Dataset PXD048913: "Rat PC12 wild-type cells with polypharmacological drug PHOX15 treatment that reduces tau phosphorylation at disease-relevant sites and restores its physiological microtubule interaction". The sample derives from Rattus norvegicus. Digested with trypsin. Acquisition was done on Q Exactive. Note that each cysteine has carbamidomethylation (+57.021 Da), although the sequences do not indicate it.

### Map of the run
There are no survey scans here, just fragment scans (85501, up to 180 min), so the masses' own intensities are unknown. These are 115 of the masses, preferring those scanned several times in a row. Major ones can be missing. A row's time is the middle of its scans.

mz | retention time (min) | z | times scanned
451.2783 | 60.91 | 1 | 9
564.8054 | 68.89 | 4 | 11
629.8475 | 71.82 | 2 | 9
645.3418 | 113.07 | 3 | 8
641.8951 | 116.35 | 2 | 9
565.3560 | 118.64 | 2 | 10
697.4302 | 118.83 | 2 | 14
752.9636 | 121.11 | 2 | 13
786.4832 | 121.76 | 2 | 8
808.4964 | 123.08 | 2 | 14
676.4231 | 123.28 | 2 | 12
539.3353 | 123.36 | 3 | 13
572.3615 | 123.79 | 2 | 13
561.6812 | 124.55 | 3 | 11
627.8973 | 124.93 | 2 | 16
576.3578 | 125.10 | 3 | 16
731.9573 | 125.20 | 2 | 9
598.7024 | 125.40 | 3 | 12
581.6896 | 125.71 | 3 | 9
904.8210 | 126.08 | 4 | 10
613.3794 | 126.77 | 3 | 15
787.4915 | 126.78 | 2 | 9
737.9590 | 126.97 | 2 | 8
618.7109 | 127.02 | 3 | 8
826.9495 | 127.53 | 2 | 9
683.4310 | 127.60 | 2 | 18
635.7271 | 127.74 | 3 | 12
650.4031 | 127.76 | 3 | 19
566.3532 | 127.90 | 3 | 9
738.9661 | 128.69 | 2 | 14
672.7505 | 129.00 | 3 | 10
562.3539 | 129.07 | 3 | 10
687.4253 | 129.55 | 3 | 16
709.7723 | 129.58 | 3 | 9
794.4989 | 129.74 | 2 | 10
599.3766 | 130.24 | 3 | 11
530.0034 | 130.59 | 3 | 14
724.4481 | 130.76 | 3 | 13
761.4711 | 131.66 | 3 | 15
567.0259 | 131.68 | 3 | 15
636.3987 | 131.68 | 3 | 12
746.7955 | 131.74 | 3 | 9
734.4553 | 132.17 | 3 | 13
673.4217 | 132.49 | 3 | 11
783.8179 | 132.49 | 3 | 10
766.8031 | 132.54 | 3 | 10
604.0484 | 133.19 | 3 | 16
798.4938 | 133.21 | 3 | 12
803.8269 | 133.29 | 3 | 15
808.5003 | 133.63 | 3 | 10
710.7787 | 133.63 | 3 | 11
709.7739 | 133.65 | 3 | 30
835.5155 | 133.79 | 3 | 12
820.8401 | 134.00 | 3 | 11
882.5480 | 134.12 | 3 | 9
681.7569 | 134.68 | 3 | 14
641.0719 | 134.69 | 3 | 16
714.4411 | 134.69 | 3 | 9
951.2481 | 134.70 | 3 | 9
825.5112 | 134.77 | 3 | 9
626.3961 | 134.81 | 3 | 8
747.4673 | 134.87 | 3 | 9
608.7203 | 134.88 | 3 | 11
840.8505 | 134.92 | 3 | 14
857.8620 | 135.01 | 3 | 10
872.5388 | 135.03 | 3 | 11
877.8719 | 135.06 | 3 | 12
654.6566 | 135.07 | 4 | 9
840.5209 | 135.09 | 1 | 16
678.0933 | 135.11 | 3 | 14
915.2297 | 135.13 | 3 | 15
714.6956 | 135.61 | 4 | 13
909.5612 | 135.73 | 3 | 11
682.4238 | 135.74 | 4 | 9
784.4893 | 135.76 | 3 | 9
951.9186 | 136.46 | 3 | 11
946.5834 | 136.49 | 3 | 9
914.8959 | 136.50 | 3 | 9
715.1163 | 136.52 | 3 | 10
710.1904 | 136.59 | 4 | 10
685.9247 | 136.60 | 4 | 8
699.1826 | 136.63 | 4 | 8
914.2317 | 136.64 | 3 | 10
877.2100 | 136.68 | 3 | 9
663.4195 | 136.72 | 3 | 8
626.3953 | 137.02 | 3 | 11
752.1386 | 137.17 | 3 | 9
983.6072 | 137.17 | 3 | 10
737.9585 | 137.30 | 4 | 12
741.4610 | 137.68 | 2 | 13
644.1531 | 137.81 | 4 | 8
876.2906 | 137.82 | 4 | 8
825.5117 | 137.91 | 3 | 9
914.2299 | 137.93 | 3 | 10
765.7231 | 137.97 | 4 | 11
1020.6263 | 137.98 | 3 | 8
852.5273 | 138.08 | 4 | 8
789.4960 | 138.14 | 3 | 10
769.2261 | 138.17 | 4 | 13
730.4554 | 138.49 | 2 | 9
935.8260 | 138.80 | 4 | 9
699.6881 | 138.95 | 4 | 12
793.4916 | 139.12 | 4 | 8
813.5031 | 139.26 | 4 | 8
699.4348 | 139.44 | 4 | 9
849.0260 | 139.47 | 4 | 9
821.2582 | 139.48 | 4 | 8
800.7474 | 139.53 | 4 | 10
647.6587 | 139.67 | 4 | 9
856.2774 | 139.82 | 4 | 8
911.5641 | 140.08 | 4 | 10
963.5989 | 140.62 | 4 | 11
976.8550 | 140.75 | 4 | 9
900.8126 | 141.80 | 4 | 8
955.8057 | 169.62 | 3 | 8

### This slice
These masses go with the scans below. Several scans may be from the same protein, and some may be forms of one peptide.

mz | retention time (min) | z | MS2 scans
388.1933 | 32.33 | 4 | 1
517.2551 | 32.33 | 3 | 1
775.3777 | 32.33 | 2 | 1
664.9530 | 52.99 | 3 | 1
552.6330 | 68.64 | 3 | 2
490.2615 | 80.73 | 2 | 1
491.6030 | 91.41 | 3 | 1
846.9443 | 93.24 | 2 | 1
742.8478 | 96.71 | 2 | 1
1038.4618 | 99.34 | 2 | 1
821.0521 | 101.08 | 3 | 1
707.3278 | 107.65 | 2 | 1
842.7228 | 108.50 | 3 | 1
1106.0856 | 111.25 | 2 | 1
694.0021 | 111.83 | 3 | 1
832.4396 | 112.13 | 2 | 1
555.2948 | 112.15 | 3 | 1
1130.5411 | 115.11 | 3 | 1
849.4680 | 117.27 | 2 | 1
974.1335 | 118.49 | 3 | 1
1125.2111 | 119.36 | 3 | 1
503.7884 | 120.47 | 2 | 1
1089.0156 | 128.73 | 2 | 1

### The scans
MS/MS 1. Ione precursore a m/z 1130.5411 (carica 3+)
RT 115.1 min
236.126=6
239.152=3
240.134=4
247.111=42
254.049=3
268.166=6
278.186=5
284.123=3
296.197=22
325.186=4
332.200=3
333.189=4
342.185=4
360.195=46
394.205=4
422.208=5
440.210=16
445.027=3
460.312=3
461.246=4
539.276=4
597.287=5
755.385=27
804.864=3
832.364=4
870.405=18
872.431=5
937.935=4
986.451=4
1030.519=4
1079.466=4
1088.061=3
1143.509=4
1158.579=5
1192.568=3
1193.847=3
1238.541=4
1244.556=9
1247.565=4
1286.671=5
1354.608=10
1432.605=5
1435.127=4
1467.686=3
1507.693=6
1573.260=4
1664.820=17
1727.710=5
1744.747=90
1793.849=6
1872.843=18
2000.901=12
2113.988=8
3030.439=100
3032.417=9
Likeliest peptide: M[+15.9949]VIPGGIDVNTYLQKPSQGMTSADDFFQGTR
Probability correct: 90%
Protein: Dihydropyrimidinase-related protein 1 (Crmp1, Q62950)
Peaks accounted for: 333.19: y3 +GTR, 461.25: y4 +Q, 755.39: y6 +FF, 870.41: y7 +D, 1143.51: y10 +SAD, 1244.56: y11 +T, 1432.61: y13 +GM, 1744.75: y16 +PSQ, 1872.84: y17 +K, 2000.90: y18 +Q, 2113.99: y19 +L, 3030.44: y28, 247.11: b2 +M[+15.9949]V, 360.20: b3 +I, 1727.71: y16-NH3, 296.20: b3-CH4SO, 342.19: b3-H2O, 1158.58: b22-H2O++, 332.20: a3, 268.17: IPG internal, 325.19: IPGG internal, 440.21: PGGID internal

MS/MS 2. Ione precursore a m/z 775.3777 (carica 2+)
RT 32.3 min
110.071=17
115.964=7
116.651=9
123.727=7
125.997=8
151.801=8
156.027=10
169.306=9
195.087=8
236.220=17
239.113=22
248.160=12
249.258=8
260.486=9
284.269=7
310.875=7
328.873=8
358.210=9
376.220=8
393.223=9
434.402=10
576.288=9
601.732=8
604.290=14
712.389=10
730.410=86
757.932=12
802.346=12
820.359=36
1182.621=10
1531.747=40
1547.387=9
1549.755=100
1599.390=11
Likeliest peptide: HTEHVTDPKEQTK
Probability correct: 90%
Protein: Mitochondria-localized glutamic acid-rich protein (Mgarp, D4A4W7)
Peaks accounted for: 248.16: y2 +TK, 376.22: y3 +Q, 730.41: y6 +PKE, 1182.62: y10, 239.11: b2 +HT, 604.29: b5 +EHV, 820.36: b7 +TD, 358.21: y3-H2O, 712.39: y6-H2O, 802.35: b7-H2O, 576.29: a5, 1549.76: precursor, 110.07: immonium H

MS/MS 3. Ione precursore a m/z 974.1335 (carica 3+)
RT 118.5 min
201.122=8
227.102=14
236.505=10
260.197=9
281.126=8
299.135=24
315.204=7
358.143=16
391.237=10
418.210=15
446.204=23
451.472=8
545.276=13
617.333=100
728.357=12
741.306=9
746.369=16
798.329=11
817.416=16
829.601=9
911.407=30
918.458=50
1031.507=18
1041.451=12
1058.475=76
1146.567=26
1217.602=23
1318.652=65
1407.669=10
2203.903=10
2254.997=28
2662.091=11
Likeliest peptide: GETHQGMGLFPSNFVTADLTAEPEMIK
Probability correct: 99%
Protein: RCG55706 (Stam, A0A0G2K9W6)
Peaks accounted for: 260.20: y2 +IK, 391.24: y3 +M, 617.33: y5 +PE, 746.37: y6 +E, 817.42: y7 +A, 918.46: y8 +T, 1146.57: y10 +DL, 1217.60: y11 +A, 1318.65: y12 +T, 741.31: b7, 798.33: b8 +G, 911.41: b9 +L, 1058.48: b10 +F, 728.36: y6-H2O, 1041.45: b10-NH3, 201.12: VT internal, 227.10: EP internal, 281.13: PSN-H2O internal, 299.14: PSN internal, 358.14: PEM internal, 446.20: FPSN internal, 545.28: PSNFV internal

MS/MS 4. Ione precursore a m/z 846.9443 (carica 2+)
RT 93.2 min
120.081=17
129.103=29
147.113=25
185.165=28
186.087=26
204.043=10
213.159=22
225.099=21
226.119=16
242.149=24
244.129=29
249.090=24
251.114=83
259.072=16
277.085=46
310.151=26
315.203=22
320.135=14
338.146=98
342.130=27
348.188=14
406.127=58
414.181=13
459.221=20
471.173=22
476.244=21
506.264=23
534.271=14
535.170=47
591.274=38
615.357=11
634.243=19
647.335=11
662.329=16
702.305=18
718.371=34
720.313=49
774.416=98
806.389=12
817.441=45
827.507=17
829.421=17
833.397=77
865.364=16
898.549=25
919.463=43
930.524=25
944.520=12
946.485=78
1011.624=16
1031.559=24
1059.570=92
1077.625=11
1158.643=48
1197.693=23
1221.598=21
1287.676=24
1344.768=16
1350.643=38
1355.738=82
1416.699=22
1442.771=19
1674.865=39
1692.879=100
Likeliest peptide: [+42.0106]-AHSPVQSGLPGMQTLK
Probability correct: 99%
Protein: Serine/threonine-protein kinase 24 (Stk24, B0LT89)
Peaks accounted for: 147.11: y1 +K, 774.42: y7, 944.52: y9 +GL, 1031.56: y10 +S, 1355.74: y13 +PVQ, 1442.77: y14 +S, 251.11: b2 +[+42.0106]-AH, 338.15: b3 +S, 534.27: b5 +PV, 662.33: b6 +Q, 806.39: b8 +SG, 919.46: b9 +L, 129.10: y1-H2O, 320.14: b3-H2O, 310.15: a3, 1692.88: precursor, 414.18: PGMQ internal
Probably co-isolated: M[+15.9949]EEEVLLLEDQNSK [z=2] - 277.09: b2, 348.19: y3, 406.13: b3, 476.24: y4, 535.17: b4, 591.27: y5, 634.24: b5, 720.31: y6, 833.40: y7, 946.49: y8, 1059.57: y9, 1158.64: y10, 1287.68: y11

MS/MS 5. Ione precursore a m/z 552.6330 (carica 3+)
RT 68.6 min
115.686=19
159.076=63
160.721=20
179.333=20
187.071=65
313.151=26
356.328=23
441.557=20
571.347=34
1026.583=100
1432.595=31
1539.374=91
Likeliest peptide: DAGATTIPETKPEVVK
Probability correct: 60%
Other contenders: none of these - 40%
Protein: High mobility group nucleosome-binding domain-containing protein 5 (Hmgn5, B4F777), if the peptide is right
Peaks accounted for: 571.35: y5, 1026.58: y9, 187.07: b2 +DA, 159.08: a2

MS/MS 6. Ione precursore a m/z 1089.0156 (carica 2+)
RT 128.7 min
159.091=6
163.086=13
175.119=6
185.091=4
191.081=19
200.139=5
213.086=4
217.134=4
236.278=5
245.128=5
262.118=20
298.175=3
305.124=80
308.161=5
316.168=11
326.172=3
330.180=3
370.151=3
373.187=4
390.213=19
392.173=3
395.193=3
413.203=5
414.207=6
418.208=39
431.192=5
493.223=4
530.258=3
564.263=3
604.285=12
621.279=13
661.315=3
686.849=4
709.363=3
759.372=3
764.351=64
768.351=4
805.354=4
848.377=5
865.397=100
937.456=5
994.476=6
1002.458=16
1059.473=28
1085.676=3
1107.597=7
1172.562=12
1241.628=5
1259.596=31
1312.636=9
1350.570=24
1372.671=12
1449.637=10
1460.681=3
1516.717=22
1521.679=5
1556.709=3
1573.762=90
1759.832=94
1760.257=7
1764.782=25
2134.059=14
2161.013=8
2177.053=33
Likeliest peptide: [+43.0058]-FNIWGGSLSLGHPFGATGCR
Probability correct: 90%
Protein: Trifunctional enzyme subunit beta, mitochondrial (Hadhb, Q60587)
Peaks accounted for: 175.12: y1 +R, 392.17: y3 +GC, 493.22: y4 +T, 564.26: y5 +A, 621.28: y6 +G, 768.35: y7 +F, 865.40: y8 +P, 1002.46: y9 +H, 1059.47: y10 +G, 1172.56: y11 +L, 1259.60: y12 +S, 1372.67: y13 +L, 686.85: y13++, 1516.72: y15 +GS, 1573.76: y16 +G, 1759.83: y17 +W, 191.08: b1 +[+43.0058]-F, 305.12: b2 +N, 418.21: b3 +I, 604.29: b4 +W, 661.32: b5 +G, 805.35: b7 +GS, 1312.64: b12, 848.38: y8-NH3, 1556.71: y16-NH3, 163.09: a1, 390.21: a3, 217.13: PF-CO internal, 245.13: PF internal, 373.19: PFGA internal, 159.09: immonium W

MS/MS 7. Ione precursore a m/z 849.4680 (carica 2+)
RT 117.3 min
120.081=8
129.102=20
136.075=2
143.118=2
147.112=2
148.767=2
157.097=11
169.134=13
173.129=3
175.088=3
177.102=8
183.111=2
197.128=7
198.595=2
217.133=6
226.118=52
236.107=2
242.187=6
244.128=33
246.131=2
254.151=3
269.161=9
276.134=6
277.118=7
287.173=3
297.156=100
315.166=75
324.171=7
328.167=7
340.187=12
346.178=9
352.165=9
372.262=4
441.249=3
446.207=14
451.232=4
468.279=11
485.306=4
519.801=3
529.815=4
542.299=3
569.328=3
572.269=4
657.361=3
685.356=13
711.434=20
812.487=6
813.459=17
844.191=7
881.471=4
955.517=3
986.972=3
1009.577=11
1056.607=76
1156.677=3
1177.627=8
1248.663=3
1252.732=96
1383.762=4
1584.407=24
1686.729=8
Likeliest peptide: [+43.0058]-LSAMPVPFTPELKPK
Probability correct: 90%
Protein: High mobility group nucleosome-binding domain-containing protein 5 (Hmgn5, B4F777)
Peaks accounted for: 147.11: y1 +K, 372.26: y3 +KP, 711.43: y6 +PEL, 812.49: y7 +T, 1056.61: y9 +PF, 1252.73: y11 +PV, 1383.76: y12 +M, 157.10: b1 +[+43.0058]-L, 244.13: b2 +S, 315.17: b3 +A, 446.21: b4 +M, 519.80: y9-H2O++, 569.33: y10-H2O++, 226.12: b2-H2O, 297.16: b3-H2O, 129.10: a1, 287.17: a3, 169.13: PV-CO internal, 197.13: PV internal, 242.19: LK internal, 328.17: MPV internal, 340.19: PEL internal, 346.18: PFT internal, 441.25: PVPF internal, 468.28: PELK internal, 542.30: PVPFT internal, 572.27: PFTPE internal, 685.36: PFTPEL internal, 120.08: immonium F

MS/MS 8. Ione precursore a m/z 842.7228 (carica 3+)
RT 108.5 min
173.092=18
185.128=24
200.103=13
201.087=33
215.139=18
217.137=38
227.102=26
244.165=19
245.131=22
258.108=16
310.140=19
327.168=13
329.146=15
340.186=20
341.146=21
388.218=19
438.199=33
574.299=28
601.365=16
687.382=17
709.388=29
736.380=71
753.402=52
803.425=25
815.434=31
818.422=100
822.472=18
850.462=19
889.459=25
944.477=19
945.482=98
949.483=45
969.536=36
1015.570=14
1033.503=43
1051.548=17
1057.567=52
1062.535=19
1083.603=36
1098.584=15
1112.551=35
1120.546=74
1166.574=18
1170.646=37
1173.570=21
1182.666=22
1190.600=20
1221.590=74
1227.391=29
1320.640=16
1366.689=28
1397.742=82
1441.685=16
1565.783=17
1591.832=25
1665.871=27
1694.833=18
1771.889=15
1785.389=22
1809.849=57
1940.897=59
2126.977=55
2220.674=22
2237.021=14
Likeliest peptide: EAAQWMDEAQSLDTADRFINSK
Probability correct: 90%
Protein: RCG36843 (Naa16, A6HTY9)
Peaks accounted for: 1051.55: y9, 1166.57: y10 +D, 1366.69: y12 +SL, 1565.78: y14 +AQ, 1694.83: y15 +E, 1809.85: y16 +D, 1940.90: y17 +M, 2126.98: y18 +W, 201.09: b2 +EA, 2237.02: y19-H2O, 173.09: a2
Probably co-isolated: QLLHNFPPDQLTSSGAPFWSGPK [z=3] - 244.17: y2, 388.22: y4, 574.30: y5, 753.40: b6, 1033.50: y10, 1062.54: b9, 1221.59: y12

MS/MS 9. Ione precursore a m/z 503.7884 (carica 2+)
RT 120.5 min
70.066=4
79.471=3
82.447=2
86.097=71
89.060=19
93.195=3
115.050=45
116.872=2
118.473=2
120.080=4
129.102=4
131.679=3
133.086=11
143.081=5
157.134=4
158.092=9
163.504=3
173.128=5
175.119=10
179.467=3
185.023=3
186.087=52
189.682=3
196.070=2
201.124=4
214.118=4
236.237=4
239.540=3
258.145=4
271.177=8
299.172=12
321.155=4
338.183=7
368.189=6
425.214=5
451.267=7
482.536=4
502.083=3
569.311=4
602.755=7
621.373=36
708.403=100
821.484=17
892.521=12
Likeliest peptide: [+43.0058]-AALSGLLYR
Probability correct: 90%
Protein: Trifunctional enzyme subunit beta, mitochondrial (Hadhb, Q60587)
Peaks accounted for: 175.12: y1 +R, 338.18: y2 +Y, 451.27: y3 +L, 621.37: y5 +GL, 708.40: y6 +S, 821.48: y7 +L, 892.52: y8 +A, 115.05: b1 +[+43.0058]-A, 186.09: b2 +A, 299.17: b3 +L, 321.16: y2-NH3, 368.19: b4-H2O, 425.21: b5-H2O, 158.09: a2, 271.18: a3, 173.13: LS-CO internal, 201.12: LS internal, 258.15: LSG internal, 86.10: immonium L/I

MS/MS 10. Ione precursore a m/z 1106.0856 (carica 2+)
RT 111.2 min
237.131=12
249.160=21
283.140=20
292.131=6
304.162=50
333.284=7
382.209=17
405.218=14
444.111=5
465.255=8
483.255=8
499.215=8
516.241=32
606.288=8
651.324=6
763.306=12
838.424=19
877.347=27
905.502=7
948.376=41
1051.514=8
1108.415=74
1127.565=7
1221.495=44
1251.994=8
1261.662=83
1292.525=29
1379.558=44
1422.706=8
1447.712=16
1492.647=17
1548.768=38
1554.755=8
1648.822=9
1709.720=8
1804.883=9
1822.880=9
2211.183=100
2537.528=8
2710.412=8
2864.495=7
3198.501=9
Likeliest peptide: APLPNAVTWPLVNSESTSVTK
Probability correct: 60%
Other contenders: none of these - 40%
Protein: G protein-coupled receptor associated sorting protein 2 (Gprasp2, D4A542), if the peptide is right
Peaks accounted for: 838.42: y8, 1051.51: y10 +VN, 1261.66: y12 +PL, 1548.77: y14 +TW
Probably co-isolated: LYQNSPLSSHPVVALSELSALCANSCPDER [z=3] - 304.16: y2, 516.24: y4, 606.29: b5, 763.31: y6, 877.35: y7, 1108.42: y9, 1221.50: y10, 1492.65: y13

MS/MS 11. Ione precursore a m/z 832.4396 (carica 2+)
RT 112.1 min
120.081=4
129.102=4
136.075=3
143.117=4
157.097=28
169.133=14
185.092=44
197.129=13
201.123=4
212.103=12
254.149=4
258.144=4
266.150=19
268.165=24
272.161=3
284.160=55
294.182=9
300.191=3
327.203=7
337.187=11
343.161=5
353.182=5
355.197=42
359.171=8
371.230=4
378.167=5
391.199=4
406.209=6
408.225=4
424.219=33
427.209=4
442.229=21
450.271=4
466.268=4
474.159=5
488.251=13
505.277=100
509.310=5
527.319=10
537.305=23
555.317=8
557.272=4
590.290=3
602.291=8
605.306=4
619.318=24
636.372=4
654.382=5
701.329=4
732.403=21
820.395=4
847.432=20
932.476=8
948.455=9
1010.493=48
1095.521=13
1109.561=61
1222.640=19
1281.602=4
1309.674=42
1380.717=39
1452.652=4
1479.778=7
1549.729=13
Likeliest peptide: SPVASIVYDLNPNFK
Probability correct: 99%
Protein: Asparagine--tRNA ligase, cytoplasmic (Nars1, F1LPV0)
Peaks accounted for: 294.18: y2 +FK, 408.23: y3 +N, 505.28: y4 +P, 619.32: y5 +N, 732.40: y6 +L, 847.43: y7 +D, 424.22: y7++, 1010.49: y8 +Y, 1109.56: y9 +V, 1222.64: y10 +I, 1309.67: y11 +S, 1380.72: y12 +A, 1479.78: y13 +V, 185.09: b2 +SP, 284.16: b3 +V, 355.20: b4 +A, 442.23: b5 +S, 555.32: b6 +I, 654.38: b7 +V, 932.48: b9 +YD, 129.10: y1-H2O, 391.20: y3-NH3, 488.25: y4-NH3, 602.29: y5-NH3, 266.15: b3-H2O, 337.19: b4-H2O, 537.31: b6-H2O, 636.37: b7-H2O, 157.10: a2, 327.20: a4, 527.32: a6, 169.13: PV-CO internal, 197.13: PV internal, 201.12: SI internal, 212.10: NP internal, 254.15: ASI-H2O internal, 258.14: VAS internal, 268.17: PVA internal, 272.16: ASI internal, 300.19: SIV internal, 343.16: DLN internal, 359.17: PNF internal, 371.23: VASI internal, 378.17: VYD internal, 120.08: immonium F, 136.08: immonium Y

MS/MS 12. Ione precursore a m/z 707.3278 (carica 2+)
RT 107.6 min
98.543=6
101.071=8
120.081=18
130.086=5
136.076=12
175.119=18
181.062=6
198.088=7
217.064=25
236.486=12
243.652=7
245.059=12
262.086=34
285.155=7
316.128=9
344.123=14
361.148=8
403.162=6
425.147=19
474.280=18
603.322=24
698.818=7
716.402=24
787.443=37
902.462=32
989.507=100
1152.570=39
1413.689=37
Likeliest peptide: M[+15.9949]NYSDAIEWLR
Probability correct: 99%
Protein: Asparagine--tRNA ligase, cytoplasmic (Nars1, F1LPV0)
Peaks accounted for: 175.12: y1 +R, 474.28: y3 +WL, 603.32: y4 +E, 716.40: y5 +I, 787.44: y6 +A, 902.46: y7 +D, 989.51: y8 +S, 1152.57: y9 +Y, 262.09: b2 +M[+15.9949]N, 425.15: b3 +Y, 198.09: b2-CH4SO, 245.06: b2-NH3, 361.15: b3-CH4SO, 698.82: precursor-NH3++, 316.13: EW internal, 136.08: immonium Y

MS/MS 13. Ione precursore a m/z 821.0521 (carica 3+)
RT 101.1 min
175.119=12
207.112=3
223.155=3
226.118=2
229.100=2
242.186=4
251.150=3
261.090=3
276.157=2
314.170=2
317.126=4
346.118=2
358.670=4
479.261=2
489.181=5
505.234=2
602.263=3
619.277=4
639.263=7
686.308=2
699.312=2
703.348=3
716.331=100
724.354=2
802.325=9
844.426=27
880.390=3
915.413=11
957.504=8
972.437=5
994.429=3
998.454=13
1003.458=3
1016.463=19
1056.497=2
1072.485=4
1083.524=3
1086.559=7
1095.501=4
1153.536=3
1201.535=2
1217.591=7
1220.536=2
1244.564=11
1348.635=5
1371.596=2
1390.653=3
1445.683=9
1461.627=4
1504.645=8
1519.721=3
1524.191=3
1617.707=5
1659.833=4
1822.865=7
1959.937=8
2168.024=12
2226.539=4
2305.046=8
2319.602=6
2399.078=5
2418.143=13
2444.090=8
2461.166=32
Likeliest peptide: [+43.0058]-ICANHYITPMMELKPNAGSDR
Probability correct: 85%
Other contenders: none of these - 15%
Protein: RAN binding protein 1 (Ranbp1, D4A2G9)
Peaks accounted for: 175.12: y1 +R, 505.23: y5, 619.28: y6 +N, 716.33: y7 +P, 358.67: y7++, 844.43: y8 +K, 957.50: y9 +L, 479.26: y9++, 1086.56: y10 +E, 1217.59: y11 +M, 1348.64: y12 +M, 1445.68: y13 +P, 1659.83: y15 +IT, 1822.87: y16 +Y, 1959.94: y17 +H, 2305.05: y20 +CAN, 317.13: b2 +[+43.0058]-IC, 639.26: b5 +ANH, 802.33: b6 +Y, 915.41: b7 +I, 1016.46: b8 +T, 1244.56: b10 +PM, 1504.65: b12 +ME, 1617.71: b13 +L, 602.26: y6-NH3, 699.31: y7-NH3, 998.45: b8-H2O, 1095.50: b9-H2O, 229.10: PM internal, 242.19: LK internal, 261.09: ME internal, 346.12: CAN internal, 489.18: PMME internal

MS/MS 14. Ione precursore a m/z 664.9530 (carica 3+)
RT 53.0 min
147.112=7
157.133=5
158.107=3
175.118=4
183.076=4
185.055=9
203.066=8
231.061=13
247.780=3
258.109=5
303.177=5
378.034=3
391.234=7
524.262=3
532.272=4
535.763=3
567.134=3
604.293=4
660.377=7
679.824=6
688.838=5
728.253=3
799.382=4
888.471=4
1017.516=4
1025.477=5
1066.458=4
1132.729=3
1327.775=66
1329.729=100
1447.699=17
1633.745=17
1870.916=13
Likeliest peptide: DDEGEAETEEEVKEQQK
Probability correct: 99%
Protein: High mobility group nucleosome-binding domain-containing protein 5 (Hmgn5, B4F777)
Peaks accounted for: 147.11: y1 +K, 532.27: y4 +EQQ, 660.38: y5 +K, 888.47: y7 +EV, 1017.52: y8 +E, 688.84: y11++ +ETE, 1447.70: y12 +A, 1633.75: y14 +GE, 231.06: b2 +DD, 679.82: y11-H2O++, 203.07: a2, 258.11: GEA internal

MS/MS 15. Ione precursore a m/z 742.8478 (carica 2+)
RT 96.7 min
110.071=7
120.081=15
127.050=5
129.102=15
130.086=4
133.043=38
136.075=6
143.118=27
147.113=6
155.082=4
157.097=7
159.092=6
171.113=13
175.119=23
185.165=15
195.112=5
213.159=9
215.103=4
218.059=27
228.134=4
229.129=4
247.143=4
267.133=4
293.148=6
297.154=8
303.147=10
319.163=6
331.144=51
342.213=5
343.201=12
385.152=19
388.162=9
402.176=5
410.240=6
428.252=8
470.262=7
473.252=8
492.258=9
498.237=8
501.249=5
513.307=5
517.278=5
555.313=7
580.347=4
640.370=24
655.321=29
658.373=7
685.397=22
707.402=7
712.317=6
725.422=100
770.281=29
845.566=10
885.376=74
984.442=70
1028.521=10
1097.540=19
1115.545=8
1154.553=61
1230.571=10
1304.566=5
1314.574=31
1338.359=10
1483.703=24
Likeliest peptide: AVCGLVDDYSMVR
Probability correct: 99%
Protein: GPN-loop GTPase 3 (Gpn3, G3V652)
Peaks accounted for: 175.12: y1 +R, 492.26: y4 +SMV, 655.32: y5 +Y, 885.38: y7 +DD, 984.44: y8 +V, 1097.54: y9 +L, 1154.55: y10 +G, 1314.57: y11 +C, 171.11: b2 +AV, 331.14: b3 +C, 388.16: b4 +G, 501.25: b5 +L, 143.12: a2, 303.15: a3, 473.25: a5, 185.17: LV-CO internal, 213.16: LV internal, 215.10: VD internal, 218.06: CG internal, 133.04: immonium C(cam), 136.08: immonium Y

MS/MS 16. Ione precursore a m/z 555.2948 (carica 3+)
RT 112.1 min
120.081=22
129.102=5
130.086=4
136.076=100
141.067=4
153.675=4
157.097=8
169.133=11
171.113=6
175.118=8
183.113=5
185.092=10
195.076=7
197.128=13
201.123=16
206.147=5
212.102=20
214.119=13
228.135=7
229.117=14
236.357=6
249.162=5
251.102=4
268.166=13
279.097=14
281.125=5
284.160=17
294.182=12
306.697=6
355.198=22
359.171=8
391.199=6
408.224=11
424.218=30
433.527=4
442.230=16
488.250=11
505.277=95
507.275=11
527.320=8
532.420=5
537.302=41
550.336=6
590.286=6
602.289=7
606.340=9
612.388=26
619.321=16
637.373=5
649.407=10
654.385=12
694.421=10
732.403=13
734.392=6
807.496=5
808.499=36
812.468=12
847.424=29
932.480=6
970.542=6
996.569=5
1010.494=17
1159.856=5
Same neutral mass as scan 11, at another charge and at about the same time. Recurring here: that scan's y2, y3, y4, y5, y6, y7, y7++ and y8.
Likeliest peptide: SPVASIVYDLNPNFK
Probability correct: 99%
Protein: Asparagine--tRNA ligase, cytoplasmic (Nars1, F1LPV0)
Peaks accounted for: 294.18: y2 +FK, 408.22: y3 +N, 505.28: y4 +P, 619.32: y5 +N, 732.40: y6 +L, 847.42: y7 +D, 424.22: y7++, 1010.49: y8 +Y, 185.09: b2 +SP, 284.16: b3 +V, 355.20: b4 +A, 442.23: b5 +S, 654.39: b7 +IV, 932.48: b9 +YD, 129.10: y1-H2O, 130.09: y1-NH3, 391.20: y3-NH3, 488.25: y4-NH3, 602.29: y5-NH3, 537.30: b6-H2O, 157.10: a2, 169.13: PV-CO internal, 171.11: VA internal, 183.11: SI-H2O internal, 197.13: PV internal, 201.12: SI internal, 212.10: NP internal, 228.14: LN internal, 229.12: DL internal, 251.10: YD-CO internal, 268.17: PVA internal, 279.10: YD internal, 359.17: PNF internal, 120.08: immonium F, 136.08: immonium Y

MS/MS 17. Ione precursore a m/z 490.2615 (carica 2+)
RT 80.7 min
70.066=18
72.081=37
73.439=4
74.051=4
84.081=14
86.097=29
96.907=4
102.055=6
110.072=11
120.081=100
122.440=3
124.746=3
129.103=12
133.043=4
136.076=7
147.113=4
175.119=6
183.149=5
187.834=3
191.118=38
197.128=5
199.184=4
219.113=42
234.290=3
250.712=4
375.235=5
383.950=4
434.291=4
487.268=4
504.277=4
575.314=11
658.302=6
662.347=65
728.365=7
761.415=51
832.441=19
Likeliest peptide: FAVSAESLR
Probability correct: 90%
Protein: Cytoplasmic dynein 1 light intermediate chain 2 (Dync1li2, Q62698)
Peaks accounted for: 175.12: y1 +R, 375.24: y3 +SL, 504.28: y4 +E, 575.31: y5 +A, 662.35: y6 +S, 761.42: y7 +V, 219.11: b2 +FA, 191.12: a2, 72.08: immonium V, 86.10: immonium L/I, 102.06: immonium E, 120.08: immonium F

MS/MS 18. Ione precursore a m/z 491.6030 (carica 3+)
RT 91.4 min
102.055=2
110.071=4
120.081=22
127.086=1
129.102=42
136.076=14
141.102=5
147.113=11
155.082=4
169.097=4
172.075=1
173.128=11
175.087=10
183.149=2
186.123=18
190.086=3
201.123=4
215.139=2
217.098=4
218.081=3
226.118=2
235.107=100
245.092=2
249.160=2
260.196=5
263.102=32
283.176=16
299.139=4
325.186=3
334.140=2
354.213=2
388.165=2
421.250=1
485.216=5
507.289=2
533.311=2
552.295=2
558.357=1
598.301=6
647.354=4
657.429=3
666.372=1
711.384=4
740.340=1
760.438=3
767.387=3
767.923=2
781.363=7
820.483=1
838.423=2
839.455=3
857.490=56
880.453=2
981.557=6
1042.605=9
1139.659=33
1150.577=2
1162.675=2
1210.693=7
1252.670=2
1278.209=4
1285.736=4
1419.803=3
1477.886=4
Likeliest peptide: DFAPGKPLNCIIK
Probability correct: 99%
Protein: Aconitate hydratase, mitochondrial (Aco2, Q9ER34)
Peaks accounted for: 147.11: y1 +K, 260.20: y2 +I, 533.31: y4 +CI, 647.35: y5 +N, 760.44: y6 +L, 857.49: y7 +P, 1042.61: y9 +GK, 1139.66: y10 +P, 1210.69: y11 +A, 263.10: b2 +DF, 334.14: b3 +A, 129.10: y1-H2O, 245.09: b2-H2O, 598.30: b6-H2O, 235.11: a2, 127.09: PG-CO internal, 141.10: AP-CO internal, 155.08: PG internal, 169.10: AP internal, 186.12: GK internal, 226.12: APG internal, 283.18: PGK internal, 325.19: PLN internal, 354.21: APGK internal, 388.17: LNC internal, 485.22: PLNC internal, 711.38: PLNCII internal, 120.08: immonium F

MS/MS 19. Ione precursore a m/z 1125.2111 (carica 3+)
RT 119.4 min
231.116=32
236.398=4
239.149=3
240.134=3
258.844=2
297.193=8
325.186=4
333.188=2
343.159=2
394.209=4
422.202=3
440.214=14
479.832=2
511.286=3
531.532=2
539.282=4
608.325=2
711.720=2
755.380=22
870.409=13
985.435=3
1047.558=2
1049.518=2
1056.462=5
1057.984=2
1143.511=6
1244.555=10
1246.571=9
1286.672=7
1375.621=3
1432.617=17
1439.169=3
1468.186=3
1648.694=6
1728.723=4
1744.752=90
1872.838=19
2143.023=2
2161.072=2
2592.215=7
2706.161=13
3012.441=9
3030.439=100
Against scan 1, this peptide measures about 15.99 Da lighter. The peaks in common include that scan's y6, y7, y10, y11, y13, y16, y17 and y28. Shifted by that mass: scan 1's b2 to 231.12.
Likeliest peptide: MVIPGGIDVNTYLQKPSQGMTSADDFFQGTR
Probability correct: 99%
Protein: Dihydropyrimidinase-related protein 1 (Crmp1, Q62950)
Peaks accounted for: 333.19: y3 +GTR, 608.33: y5 +FQ, 755.38: y6 +F, 870.41: y7 +D, 985.44: y8 +D, 1056.46: y9 +A, 1143.51: y10 +S, 1244.56: y11 +T, 1375.62: y12 +M, 1432.62: y13 +G, 1744.75: y16 +PSQ, 1872.84: y17 +K, 1246.57: y22++, 3030.44: y28, 231.12: b2 +MV, 3012.44: y28-H2O, 325.19: IPGG internal, 343.16: GGID internal, 440.21: PGGID internal, 539.28: PGGIDV internal

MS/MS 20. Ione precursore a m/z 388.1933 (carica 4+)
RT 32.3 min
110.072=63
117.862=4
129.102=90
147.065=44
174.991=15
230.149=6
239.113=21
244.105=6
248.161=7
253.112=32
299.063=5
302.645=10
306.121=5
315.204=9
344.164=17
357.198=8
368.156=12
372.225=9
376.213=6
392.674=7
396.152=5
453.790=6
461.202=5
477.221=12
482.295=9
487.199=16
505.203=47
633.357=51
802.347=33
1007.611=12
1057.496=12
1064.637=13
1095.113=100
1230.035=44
Same neutral mass as scan 2, in a different charge state and at about the same time. Shared peaks include that scan's b2, y2 and y3.
Likeliest peptide: HTEHVTDPKEQTK
Probability correct: 90%
Protein: Mitochondria-localized glutamic acid-rich protein (Mgarp, D4A4W7)
Peaks accounted for: 248.16: y2 +TK, 376.21: y3 +Q, 633.36: y5 +KE, 239.11: b2 +HT, 368.16: b3 +E, 253.11: b4++ +H, 302.65: b5++ +V, 129.10: y1-H2O, 230.15: y2-H2O, 357.20: y6-NH3++, 487.20: b4-H2O, 244.11: b4-H2O++, 344.16: b6-H2O++, 802.35: b7-H2O, 110.07: immonium H

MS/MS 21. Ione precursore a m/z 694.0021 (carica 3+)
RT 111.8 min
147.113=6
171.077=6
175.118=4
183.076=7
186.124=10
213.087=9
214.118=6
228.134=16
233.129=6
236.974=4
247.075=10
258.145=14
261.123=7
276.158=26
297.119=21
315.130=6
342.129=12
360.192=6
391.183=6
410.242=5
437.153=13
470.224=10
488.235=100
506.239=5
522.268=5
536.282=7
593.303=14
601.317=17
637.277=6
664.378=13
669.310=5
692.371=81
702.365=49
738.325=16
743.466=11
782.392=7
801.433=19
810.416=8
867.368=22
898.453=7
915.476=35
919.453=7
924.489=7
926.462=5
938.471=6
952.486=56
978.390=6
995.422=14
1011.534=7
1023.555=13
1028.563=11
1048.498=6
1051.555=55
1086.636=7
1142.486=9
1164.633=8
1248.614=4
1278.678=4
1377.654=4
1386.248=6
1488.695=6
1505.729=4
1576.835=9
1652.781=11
Likeliest peptide: EANLFQESLEHIETYEK
Probability correct: 90%
Protein: RCG36843 (Naa16, A6HTY9)
Peaks accounted for: 147.11: y1 +K, 276.16: y2 +E, 669.31: y5 +ETY, 782.39: y6 +I, 919.45: y7 +H, 1048.50: y8 +E, 1248.61: y10 +SL, 1377.65: y11 +E, 1652.78: y13 +FQ, 315.13: b3 +EAN, 258.15: y2-H2O, 1488.70: y12-NH3, 183.08: b2-H2O, 297.12: b3-H2O
Probably co-isolated: GIDIHGVPYVINVTLPDEK [z=3] - 391.18: y3, 488.24: y4, 536.28: b5, 593.30: b6, 601.32: y5, 692.37: b7, 702.37: y6, 801.43: y7, 915.48: y8, 952.49: b9, 1028.56: y9, 1051.56: b10, 1278.68: b12

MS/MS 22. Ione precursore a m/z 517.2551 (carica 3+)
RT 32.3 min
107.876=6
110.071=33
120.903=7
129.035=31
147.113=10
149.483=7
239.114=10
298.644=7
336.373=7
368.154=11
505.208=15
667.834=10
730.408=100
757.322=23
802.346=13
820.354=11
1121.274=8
The same neutral mass as scan 2, at another charge and at about the same time. Recurring here: that scan's b2, b7 and y6.
Likeliest peptide: HTEHVTDPKEQTK
Probability correct: 90%
Protein: Mitochondria-localized glutamic acid-rich protein (Mgarp, D4A4W7)
Peaks accounted for: 147.11: y1 +K, 730.41: y6, 239.11: b2 +HT, 368.15: b3 +E, 505.21: b4 +H, 820.35: b7 +VTD, 802.35: b7-H2O, 110.07: immonium H

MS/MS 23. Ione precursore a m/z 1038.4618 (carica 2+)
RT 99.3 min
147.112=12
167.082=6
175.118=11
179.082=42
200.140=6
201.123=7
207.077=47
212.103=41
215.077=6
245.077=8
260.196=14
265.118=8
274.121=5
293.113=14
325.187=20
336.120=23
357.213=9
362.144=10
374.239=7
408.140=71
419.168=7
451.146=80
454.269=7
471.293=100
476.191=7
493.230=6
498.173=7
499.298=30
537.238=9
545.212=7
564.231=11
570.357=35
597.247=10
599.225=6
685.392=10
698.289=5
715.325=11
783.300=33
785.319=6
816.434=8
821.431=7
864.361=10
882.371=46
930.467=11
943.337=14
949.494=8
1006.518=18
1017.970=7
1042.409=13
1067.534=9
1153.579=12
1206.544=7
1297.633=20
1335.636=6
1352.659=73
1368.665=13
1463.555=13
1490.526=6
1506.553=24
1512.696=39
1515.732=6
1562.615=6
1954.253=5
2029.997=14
Likeliest peptide: [+43.0058]-YEDICPSTHNMDVPNIK
Probability correct: 90%
Protein: Eukaryotic translation initiation factor 5A-1 (Eif5a, Q3T1J1)
Peaks accounted for: 147.11: y1 +K, 260.20: y2 +I, 374.24: y3 +N, 471.29: y4 +P, 570.36: y5 +V, 685.39: y6 +D, 816.43: y7 +M, 930.47: y8 +N, 1067.53: y9 +H, 1352.66: y12 +PST, 1512.70: y13 +C, 207.08: b1 +[+43.0058]-Y, 336.12: b2 +E, 451.15: b3 +D, 564.23: b4 +I, 1506.55: b12, 357.21: y3-NH3, 454.27: y4-NH3, 1335.64: y12-NH3, 179.08: a1, 212.10: PN internal, 245.08: ED internal, 274.12: IC internal, 325.19: PNI internal, 498.17: HNMD internal, 537.24: PSTHN internal

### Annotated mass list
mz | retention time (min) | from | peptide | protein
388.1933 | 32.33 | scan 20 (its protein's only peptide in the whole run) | HTEHVTDPKEQTK | Mgarp (rests on one peptide)
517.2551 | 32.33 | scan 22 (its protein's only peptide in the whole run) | HTEHVTDPKEQTK | Mgarp (rests on one peptide)
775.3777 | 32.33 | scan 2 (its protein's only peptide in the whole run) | HTEHVTDPKEQTK | Mgarp (rests on one peptide)
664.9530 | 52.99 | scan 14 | DDEGEAETEEEVKEQQK | Hmgn5
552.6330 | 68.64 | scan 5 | DAGATTIPETKPEVVK (uncertain) | Hmgn5, if the peptide is right
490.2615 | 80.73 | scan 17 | FAVSAESLR | Dync1li2
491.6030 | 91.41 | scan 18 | DFAPGKPLNCIIK | Aco2
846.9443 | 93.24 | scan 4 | [+42.0106]-AHSPVQSGLPGMQTLK | Stk24
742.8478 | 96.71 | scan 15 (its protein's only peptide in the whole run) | AVCGLVDDYSMVR | Gpn3 (rests on one peptide)
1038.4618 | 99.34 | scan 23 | [+43.0058]-YEDICPSTHNMDVPNIK | Eif5a
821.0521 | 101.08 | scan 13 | [+43.0058]-ICANHYITPMMELKPNAGSDR | Ranbp1
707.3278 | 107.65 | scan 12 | M[+15.9949]NYSDAIEWLR | Nars1
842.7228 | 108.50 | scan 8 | EAAQWMDEAQSLDTADRFINSK | Naa16
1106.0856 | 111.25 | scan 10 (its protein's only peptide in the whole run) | APLPNAVTWPLVNSESTSVTK (uncertain) | Gprasp2, if the peptide is right (rests on one peptide)
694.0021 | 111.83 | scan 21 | EANLFQESLEHIETYEK | Naa16
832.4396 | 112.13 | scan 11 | SPVASIVYDLNPNFK | Nars1
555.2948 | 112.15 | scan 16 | SPVASIVYDLNPNFK | Nars1
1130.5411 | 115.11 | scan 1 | M[+15.9949]VIPGGIDVNTYLQKPSQGMTSADDFFQGTR | Crmp1
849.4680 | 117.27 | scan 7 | [+43.0058]-LSAMPVPFTPELKPK | Hmgn5
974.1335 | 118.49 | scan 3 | GETHQGMGLFPSNFVTADLTAEPEMIK | Stam
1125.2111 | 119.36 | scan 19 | MVIPGGIDVNTYLQKPSQGMTSADDFFQGTR | Crmp1
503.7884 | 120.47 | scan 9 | [+43.0058]-AALSGLLYR | Hadhb
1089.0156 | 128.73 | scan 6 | [+43.0058]-FNIWGGSLSLGHPFGATGCR | Hadhb

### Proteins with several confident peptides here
- Scans 6 and 9: 2 peptides of Trifunctional enzyme subunit beta, mitochondrial (Hadhb, Q60587). These scans cover residues 83-91 and 418-437 of its 475 residues.
- Scans 7 and 14: 2 peptides of High mobility group nucleosome-binding domain-containing protein 5 (Hmgn5, B4F777). These scans cover residues 21-35 and 198-214 of its 429 residues. Scan 5 may belong here too.
- Scans 8 and 21: 2 peptides of RCG36843 (Naa16, A6HTY9). These scans cover residues 202-218 and 426-447 of its 864 residues.
- Scans 11, 12 and 16: 2 peptides of Asparagine--tRNA ligase, cytoplasmic (Nars1, F1LPV0). These scans cover residues 379-393 and 402-412 of its 559 residues.